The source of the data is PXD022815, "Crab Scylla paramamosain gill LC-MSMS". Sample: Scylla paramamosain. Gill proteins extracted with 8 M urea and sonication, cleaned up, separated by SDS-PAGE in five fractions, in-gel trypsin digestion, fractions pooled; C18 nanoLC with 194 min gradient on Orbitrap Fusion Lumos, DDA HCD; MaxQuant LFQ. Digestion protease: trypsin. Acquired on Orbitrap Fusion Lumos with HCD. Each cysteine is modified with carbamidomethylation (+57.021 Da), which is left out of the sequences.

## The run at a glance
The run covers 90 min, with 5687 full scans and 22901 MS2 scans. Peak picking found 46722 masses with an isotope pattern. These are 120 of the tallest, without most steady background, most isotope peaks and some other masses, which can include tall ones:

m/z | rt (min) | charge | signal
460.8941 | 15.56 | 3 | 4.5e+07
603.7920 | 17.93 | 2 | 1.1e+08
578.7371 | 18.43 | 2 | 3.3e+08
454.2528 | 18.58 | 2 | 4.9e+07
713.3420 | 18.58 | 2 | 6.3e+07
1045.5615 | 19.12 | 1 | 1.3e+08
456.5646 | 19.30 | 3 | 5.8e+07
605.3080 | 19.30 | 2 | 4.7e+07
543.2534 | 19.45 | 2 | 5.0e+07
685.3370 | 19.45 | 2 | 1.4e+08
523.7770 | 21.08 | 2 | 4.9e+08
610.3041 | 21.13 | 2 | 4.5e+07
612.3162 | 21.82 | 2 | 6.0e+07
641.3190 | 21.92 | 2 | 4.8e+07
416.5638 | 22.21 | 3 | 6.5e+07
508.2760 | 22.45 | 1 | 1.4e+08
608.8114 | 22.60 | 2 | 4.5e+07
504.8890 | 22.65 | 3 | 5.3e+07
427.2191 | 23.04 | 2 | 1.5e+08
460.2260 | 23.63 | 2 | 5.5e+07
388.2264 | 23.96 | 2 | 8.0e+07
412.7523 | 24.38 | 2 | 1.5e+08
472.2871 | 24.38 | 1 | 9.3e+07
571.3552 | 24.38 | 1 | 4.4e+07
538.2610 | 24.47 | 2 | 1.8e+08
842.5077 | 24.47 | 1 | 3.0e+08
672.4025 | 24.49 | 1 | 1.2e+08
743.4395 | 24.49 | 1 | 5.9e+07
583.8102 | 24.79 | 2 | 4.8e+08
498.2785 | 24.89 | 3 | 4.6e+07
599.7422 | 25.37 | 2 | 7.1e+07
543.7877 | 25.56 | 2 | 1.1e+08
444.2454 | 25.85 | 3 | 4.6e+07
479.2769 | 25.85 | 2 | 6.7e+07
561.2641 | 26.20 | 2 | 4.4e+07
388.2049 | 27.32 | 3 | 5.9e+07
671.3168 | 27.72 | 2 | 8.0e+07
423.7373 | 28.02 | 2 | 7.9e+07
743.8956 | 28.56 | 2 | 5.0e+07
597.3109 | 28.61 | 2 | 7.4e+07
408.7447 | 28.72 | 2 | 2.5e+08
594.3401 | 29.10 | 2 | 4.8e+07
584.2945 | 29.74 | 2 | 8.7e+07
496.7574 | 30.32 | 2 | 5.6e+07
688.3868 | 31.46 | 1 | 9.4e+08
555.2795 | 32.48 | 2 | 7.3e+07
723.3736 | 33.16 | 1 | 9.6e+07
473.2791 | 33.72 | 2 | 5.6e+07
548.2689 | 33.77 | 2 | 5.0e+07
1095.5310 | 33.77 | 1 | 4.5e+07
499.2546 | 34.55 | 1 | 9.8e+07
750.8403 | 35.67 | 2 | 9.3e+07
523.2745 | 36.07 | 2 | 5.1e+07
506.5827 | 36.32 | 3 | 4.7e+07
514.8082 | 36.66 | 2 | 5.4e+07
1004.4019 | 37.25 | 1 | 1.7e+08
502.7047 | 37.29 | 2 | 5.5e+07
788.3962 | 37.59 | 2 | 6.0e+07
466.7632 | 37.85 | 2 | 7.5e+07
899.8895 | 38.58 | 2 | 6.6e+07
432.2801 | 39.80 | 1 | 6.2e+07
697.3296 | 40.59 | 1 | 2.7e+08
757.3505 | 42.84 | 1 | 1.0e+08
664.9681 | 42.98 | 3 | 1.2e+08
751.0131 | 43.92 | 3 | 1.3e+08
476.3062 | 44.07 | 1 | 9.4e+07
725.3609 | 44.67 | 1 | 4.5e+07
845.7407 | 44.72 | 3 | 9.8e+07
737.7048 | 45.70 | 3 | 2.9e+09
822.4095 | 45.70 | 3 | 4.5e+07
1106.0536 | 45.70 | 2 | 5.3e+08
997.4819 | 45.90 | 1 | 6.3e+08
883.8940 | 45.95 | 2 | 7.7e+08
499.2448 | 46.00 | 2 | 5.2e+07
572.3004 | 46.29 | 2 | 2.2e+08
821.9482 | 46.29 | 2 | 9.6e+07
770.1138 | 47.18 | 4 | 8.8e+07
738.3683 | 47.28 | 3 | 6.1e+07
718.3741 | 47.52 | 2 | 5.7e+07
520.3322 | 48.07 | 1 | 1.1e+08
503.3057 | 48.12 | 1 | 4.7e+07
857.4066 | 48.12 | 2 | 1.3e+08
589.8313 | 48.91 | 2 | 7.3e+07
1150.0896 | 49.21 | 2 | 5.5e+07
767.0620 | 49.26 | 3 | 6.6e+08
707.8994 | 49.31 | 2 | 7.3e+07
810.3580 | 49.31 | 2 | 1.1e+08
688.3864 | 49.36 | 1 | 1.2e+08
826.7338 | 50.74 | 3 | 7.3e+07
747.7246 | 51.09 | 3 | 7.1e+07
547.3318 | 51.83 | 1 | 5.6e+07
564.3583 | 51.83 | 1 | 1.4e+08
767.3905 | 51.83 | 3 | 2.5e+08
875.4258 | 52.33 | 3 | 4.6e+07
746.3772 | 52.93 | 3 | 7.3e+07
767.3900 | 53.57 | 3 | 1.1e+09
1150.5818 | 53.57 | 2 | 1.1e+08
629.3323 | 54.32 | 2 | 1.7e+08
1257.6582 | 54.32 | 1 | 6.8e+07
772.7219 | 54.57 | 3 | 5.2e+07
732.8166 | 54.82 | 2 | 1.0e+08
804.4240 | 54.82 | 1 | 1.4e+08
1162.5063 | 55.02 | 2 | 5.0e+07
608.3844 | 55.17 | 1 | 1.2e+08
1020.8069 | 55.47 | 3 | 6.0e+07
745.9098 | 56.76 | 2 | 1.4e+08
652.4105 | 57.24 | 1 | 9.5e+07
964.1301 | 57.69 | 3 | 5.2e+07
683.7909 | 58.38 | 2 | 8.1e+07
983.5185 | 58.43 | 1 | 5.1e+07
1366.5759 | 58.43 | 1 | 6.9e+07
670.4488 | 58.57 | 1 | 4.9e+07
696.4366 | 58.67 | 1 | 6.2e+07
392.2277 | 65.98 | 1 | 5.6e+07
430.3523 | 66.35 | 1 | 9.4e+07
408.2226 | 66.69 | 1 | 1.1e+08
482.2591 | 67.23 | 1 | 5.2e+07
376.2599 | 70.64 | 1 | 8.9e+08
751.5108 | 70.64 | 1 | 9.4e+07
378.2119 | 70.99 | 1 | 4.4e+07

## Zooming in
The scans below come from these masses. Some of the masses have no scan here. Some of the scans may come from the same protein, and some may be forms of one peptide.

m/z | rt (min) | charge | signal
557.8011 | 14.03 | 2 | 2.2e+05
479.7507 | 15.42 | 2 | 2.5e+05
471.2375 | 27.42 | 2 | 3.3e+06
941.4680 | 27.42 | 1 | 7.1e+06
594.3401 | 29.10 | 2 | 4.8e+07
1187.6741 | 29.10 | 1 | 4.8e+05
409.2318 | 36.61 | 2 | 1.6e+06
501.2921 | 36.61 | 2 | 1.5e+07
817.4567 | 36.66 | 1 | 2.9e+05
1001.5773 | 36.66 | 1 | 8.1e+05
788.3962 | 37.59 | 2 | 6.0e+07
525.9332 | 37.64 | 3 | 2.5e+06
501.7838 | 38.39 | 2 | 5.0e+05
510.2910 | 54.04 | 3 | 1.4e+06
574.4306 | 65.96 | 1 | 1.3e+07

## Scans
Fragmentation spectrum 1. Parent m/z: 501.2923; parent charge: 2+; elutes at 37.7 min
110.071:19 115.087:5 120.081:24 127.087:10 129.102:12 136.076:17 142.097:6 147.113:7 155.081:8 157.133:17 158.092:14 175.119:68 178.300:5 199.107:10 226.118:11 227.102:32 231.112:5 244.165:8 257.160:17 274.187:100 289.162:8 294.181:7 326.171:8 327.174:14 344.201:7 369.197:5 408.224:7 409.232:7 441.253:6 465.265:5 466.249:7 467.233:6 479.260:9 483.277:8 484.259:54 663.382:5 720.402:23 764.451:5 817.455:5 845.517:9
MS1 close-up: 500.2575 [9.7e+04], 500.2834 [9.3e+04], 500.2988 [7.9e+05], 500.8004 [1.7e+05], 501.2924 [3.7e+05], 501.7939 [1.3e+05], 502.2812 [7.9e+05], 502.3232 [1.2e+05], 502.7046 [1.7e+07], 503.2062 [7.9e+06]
Proposed peptides: {"AIPGALANFK": 0.99}
Peak labels:
120.081 → immonium F
129.102 → y1-H2O
147.113 → y1
157.133 → a2
294.181 → y2
408.224 → y3
409.232 → y8++
479.260 → y4
663.382 → y6
720.402 → y7
817.455 → y8

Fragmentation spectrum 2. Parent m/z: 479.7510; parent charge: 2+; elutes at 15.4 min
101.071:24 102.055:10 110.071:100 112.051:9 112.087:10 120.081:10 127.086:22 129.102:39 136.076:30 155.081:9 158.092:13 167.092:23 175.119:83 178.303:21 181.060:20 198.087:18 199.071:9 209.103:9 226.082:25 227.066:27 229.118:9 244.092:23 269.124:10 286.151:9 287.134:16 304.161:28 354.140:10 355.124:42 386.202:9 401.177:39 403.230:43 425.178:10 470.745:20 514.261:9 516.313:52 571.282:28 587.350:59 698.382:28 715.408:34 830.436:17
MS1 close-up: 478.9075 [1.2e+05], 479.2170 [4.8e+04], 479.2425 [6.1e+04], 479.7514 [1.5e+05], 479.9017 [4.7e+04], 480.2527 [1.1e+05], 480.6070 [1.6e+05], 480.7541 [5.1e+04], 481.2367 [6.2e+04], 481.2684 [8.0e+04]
Proposed peptides: {"QDQALVER": 0.99}
Peak labels:
101.071 → a1
102.055 → immonium E
112.087 → immonium R-NH3
158.092 → y1-NH3
175.119 → y1
226.082 → b2-H2O
227.066 → b2-NH3
229.118 → int. VE
244.092 → b2
286.151 → y2-H2O
287.134 → y2-NH3
304.161 → y2
354.140 → b3-H2O
355.124 → b3-NH3
386.202 → y3-NH3
403.230 → y3
425.178 → b4-H2O
470.745 → parent-H2O++
516.313 → y4
587.350 → y5
698.382 → y6-NH3
715.408 → y6
830.436 → y7

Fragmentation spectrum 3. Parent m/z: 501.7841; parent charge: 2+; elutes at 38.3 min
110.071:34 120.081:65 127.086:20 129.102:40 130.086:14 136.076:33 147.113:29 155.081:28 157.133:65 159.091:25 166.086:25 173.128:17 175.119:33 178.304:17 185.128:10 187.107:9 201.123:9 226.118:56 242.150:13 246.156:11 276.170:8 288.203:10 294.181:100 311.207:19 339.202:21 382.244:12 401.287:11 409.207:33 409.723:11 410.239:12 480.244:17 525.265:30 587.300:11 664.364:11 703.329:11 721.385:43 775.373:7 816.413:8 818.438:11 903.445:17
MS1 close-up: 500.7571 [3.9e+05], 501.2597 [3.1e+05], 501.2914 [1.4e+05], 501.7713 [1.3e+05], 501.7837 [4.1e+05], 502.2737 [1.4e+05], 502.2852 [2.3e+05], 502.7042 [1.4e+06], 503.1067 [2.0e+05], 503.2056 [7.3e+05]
Relative to scan 1, the neutral mass is about 0.98 Da heavier. The peaks in common include that scan's y1 and y2. Moved by the same mass: scan 1's y3 to 409.207, y4 to 480.244, y6 to 664.364, y7 to 721.385, y8 to 818.438.
Proposed peptides: {"AIPGALAN(+0.98)FK": 0.99}
Peak labels:
120.081 → immonium F
127.086 → int. PG-CO
129.102 → y1-H2O
130.086 → y1-NH3
147.113 → y1
155.081 → int. PG
157.133 → a2
185.128 → b2
226.118 → int. PGA
242.150 → int. GAL
276.170 → y2-H2O
294.181 → y2
311.207 → a4
339.202 → b4
382.244 → a5
409.207 → y3
409.723 → y8++
410.239 → b5
480.244 → y4
525.265 → int. PGALAN(+0.98)
664.364 → y6
721.385 → y7
818.438 → y8

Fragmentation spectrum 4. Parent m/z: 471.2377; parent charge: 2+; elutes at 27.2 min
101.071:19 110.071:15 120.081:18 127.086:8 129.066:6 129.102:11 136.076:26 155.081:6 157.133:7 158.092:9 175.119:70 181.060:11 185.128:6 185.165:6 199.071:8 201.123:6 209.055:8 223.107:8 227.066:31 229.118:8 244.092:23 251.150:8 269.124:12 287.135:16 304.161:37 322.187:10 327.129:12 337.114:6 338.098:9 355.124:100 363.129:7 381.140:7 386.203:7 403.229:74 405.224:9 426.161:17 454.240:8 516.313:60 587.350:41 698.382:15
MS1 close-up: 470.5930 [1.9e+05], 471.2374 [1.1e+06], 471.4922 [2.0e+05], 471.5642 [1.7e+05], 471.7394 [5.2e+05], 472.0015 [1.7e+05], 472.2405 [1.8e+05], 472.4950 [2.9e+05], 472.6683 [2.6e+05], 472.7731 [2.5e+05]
Relative to scan 2, the neutral mass is about 17.03 Da lighter. The peaks in common include that scan's y1, y2, y3, y4 and y5. Shifted by that mass: scan 2's b2 to 227.066.
Proposed peptides: {"(-17.03)-QDQALVER": 0.99}
Peak labels:
101.071 → immonium Q
157.133 → int. AL-CO
158.092 → y1-NH3
175.119 → y1
185.128 → int. AL
199.071 → a2
201.123 → int. VE-CO
209.055 → b2-H2O
227.066 → b2
229.118 → int. VE
244.092 → int. DQ
287.135 → y2-NH3
304.161 → y2
327.129 → a3
337.114 → b3-H2O
338.098 → b3-NH3
355.124 → b3
386.203 → y3-NH3
403.229 → y3
426.161 → b4
516.313 → y4
587.350 → y5
698.382 → y6-NH3

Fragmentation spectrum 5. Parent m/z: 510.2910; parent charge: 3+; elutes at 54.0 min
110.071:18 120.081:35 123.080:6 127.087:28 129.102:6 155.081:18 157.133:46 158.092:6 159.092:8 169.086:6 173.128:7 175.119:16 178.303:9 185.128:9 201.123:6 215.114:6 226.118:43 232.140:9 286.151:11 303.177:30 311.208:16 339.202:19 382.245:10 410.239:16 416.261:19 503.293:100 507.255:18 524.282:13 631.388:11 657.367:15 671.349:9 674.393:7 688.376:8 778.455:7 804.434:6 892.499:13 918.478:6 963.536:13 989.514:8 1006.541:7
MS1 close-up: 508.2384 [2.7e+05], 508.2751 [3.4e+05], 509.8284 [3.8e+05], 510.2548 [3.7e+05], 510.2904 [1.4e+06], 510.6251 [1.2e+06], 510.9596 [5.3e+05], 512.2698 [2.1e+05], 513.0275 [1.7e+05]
Proposed peptides: unassigned

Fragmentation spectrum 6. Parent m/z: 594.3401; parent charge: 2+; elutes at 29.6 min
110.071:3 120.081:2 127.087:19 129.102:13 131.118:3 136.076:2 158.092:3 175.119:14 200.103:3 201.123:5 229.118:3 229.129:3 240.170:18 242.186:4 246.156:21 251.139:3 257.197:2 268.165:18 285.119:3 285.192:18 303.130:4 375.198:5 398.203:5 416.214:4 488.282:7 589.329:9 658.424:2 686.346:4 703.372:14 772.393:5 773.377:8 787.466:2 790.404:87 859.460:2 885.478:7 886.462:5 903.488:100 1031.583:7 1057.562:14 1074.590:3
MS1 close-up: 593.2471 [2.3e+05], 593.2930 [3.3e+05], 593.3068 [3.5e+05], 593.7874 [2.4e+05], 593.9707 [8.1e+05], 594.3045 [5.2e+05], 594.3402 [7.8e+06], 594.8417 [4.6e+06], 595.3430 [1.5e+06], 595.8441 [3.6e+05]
Proposed peptides: {"IK(+43.01)ISNTLEAR": 0.85}
Peak labels:
158.092 → y1-NH3
175.119 → y1
201.123 → int. IS
229.129 → y2-NH3
246.156 → y2
257.197 → a2
268.165 → b2-NH3
285.119 → int. SNT-H2O
285.192 → b2
303.130 → int. SNT
375.198 → y3
416.214 → int. ISNT
488.282 → y4
589.329 → y5
686.346 → y6-NH3
703.372 → y6
772.393 → y7-H2O
773.377 → y7-NH3
790.404 → y7
885.478 → y8-H2O
886.462 → y8-NH3
903.488 → y8
1057.562 → y9-NH3
1074.590 → y9

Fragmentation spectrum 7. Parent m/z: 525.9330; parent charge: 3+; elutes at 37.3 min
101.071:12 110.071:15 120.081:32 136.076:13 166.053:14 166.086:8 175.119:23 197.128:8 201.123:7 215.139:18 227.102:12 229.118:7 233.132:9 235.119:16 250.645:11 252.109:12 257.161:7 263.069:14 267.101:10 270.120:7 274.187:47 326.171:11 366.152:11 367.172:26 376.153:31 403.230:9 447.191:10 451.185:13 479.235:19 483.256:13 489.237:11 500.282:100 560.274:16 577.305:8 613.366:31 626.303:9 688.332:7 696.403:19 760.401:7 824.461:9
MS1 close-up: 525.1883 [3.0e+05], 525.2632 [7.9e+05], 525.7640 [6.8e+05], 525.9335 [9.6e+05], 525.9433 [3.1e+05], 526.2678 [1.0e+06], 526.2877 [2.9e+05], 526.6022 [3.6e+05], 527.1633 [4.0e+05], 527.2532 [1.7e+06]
Proposed peptides: {"LDM(+15.99)LAQQM(+15.99)LPEVR": 0.99}
Peak labels:
101.071 → immonium Q
175.119 → y1
201.123 → a2
227.102 → int. PE
229.118 → b2
250.645 → y4++
257.161 → y2-NH3
263.069 → int. DM(+15.99)
274.187 → y2
326.171 → int. PEV
376.153 → b3
403.230 → y3
447.191 → int. DM(+15.99)LA
483.256 → y4-NH3
489.237 → b4
500.282 → y4
560.274 → b5
613.366 → y5
688.332 → b6
696.403 → y6-CH4SO
760.401 → y6
824.461 → y7-CH4SO

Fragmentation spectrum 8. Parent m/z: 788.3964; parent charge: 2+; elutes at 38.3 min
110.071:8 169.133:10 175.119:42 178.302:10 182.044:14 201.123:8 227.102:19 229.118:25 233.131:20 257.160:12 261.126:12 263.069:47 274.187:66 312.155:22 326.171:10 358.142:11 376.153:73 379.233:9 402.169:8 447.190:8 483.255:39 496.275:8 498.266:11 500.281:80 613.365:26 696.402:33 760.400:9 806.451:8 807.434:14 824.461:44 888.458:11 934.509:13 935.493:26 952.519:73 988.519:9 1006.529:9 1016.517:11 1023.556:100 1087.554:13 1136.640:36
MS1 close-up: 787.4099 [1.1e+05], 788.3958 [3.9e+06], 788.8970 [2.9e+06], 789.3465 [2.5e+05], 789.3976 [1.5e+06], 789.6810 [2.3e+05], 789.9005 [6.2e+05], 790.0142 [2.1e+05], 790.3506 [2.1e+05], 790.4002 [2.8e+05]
Same neutral mass as scan 7, in a different charge state. Recurring here: scan 7's b2, b3, y1, y2, y4, y5 and y6.
Proposed peptides: {"LDM(+15.99)LAQQM(+15.99)LPEVR": 0.99}
Peak labels:
175.119 → y1
201.123 → a2
227.102 → int. PE
229.118 → b2
233.131 → int. M(+15.99)L-CO
257.160 → y2-NH3
261.126 → int. M(+15.99)L
263.069 → int. DM(+15.99)
274.187 → y2
312.155 → b3-CH4SO
326.171 → int. PEV
358.142 → b3-H2O
376.153 → b3
447.190 → int. DM(+15.99)LA
483.255 → y4-NH3
496.275 → b5-CH4SO
500.281 → y4
613.365 → y5
696.402 → y6-CH4SO
760.400 → y6
824.461 → y7-CH4SO
888.458 → y7
952.519 → y8-CH4SO
1016.517 → y8
1023.556 → y9-CH4SO
1087.554 → y9
1136.640 → y10-CH4SO

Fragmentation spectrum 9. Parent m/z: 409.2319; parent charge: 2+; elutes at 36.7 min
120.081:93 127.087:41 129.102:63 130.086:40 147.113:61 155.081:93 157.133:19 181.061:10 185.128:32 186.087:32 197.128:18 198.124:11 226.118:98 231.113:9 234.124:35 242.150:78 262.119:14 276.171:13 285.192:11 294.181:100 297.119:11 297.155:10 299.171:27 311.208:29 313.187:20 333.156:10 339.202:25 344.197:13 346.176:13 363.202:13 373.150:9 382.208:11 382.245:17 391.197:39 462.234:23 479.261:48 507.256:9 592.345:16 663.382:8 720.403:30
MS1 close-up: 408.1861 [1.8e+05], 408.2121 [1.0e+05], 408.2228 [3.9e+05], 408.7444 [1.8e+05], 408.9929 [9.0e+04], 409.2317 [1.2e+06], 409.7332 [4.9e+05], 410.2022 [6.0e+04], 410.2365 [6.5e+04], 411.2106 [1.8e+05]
Relative to scan 1, the neutral mass is about 184.12 Da lighter. The two peak together, so the shorter may have broken off the longer in the ion source. Recurring here: scan 1's y1, y2, y4, y6 and y7.
Proposed peptides: {"PGALANFK": 0.99}
Peak labels:
120.081 → immonium F
127.087 → a2
129.102 → y1-H2O
130.086 → y1-NH3
147.113 → y1
155.081 → b2
157.133 → int. AL-CO
185.128 → int. AL
186.087 → int. AN
198.124 → a3
226.118 → b3
234.124 → int. NF-CO
242.150 → int. GAL
262.119 → int. NF
276.171 → y2-H2O
294.181 → y2
299.171 → int. LAN
311.208 → a4
313.187 → int. GALA
333.156 → int. ANF
339.202 → b4
391.197 → y3-NH3
462.234 → y4-NH3
479.261 → y4
507.256 → b6-NH3
592.345 → y5
663.382 → y6
720.403 → y7

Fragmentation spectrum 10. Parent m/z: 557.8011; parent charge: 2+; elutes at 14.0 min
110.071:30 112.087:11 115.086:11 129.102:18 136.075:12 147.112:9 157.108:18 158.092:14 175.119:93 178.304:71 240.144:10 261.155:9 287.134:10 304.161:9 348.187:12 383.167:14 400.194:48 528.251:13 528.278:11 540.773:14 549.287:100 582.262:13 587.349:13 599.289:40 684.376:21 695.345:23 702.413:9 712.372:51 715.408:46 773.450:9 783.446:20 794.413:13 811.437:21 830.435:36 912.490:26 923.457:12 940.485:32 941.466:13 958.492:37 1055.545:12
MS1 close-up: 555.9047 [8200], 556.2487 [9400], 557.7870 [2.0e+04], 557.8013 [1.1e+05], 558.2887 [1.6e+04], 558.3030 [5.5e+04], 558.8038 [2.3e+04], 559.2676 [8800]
Compared with scan 2, the neutral mass is about 156.10 Da heavier. The peaks in common include that scan's y1, y2, y5, y6 and y7. Shifted by that mass: scan 2's b2 to 400.194 (b3 here).
Proposed peptides: {"RQDQALVER": 0.99}
Peak labels:
112.087 → immonium R-NH3
157.108 → y1-H2O
158.092 → y1-NH3
175.119 → y1
287.134 → y2-NH3
304.161 → y2
383.167 → b3-NH3
400.194 → b3
528.251 → b4
549.287 → parent-NH3++
582.262 → b5-NH3
587.349 → y5
599.289 → b5
684.376 → a6
695.345 → b6-NH3
712.372 → b6
715.408 → y6
783.446 → a7
794.413 → b7-NH3
811.437 → b7
830.435 → y7
912.490 → a8
923.457 → b8-NH3
940.485 → b8
941.466 → y8-NH3
958.492 → y8

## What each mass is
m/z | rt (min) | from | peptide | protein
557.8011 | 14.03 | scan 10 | RQDQALVER | Uncharacterized protein (A0AAW0T7W8)
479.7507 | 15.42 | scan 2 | QDQALVER | Uncharacterized protein (A0AAW0T7W8)
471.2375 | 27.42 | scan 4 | (-17.03)-QDQALVER | Uncharacterized protein (A0AAW0T7W8)
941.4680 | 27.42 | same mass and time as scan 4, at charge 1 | (-17.03)-QDQALVER | Uncharacterized protein (A0AAW0T7W8)
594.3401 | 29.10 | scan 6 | IK(+43.01)ISNTLEAR | Uncharacterized protein (A0AAW0T7W8)
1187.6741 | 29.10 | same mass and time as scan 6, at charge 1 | IK(+43.01)ISNTLEAR | Uncharacterized protein (A0AAW0T7W8)
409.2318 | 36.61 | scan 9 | PGALANFK | Uncharacterized protein (A0AAW0T7W8)
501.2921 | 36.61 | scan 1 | AIPGALANFK | Uncharacterized protein (A0AAW0T7W8)
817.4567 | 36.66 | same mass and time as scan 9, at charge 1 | PGALANFK | Uncharacterized protein (A0AAW0T7W8)
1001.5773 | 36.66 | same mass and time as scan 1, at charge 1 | AIPGALANFK | Uncharacterized protein (A0AAW0T7W8)
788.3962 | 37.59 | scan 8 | LDM(+15.99)LAQQM(+15.99)LPEVR | Uncharacterized protein (A0AAW0T7W8)
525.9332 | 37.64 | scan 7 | LDM(+15.99)LAQQM(+15.99)LPEVR | Uncharacterized protein (A0AAW0T7W8)
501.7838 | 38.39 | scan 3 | AIPGALAN(+0.98)FK | Uncharacterized protein (A0AAW0T7W8)
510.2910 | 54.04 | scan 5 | not assigned | -
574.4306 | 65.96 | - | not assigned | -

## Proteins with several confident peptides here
- Scans 1, 2, 3, 4, 6, 7, 8, 9 and 10: 6 peptides of Uncharacterized protein (O3P69_015884, A0AAW0T7W8). These scans cover residues 138-156 and 191-213 of its 227 residues.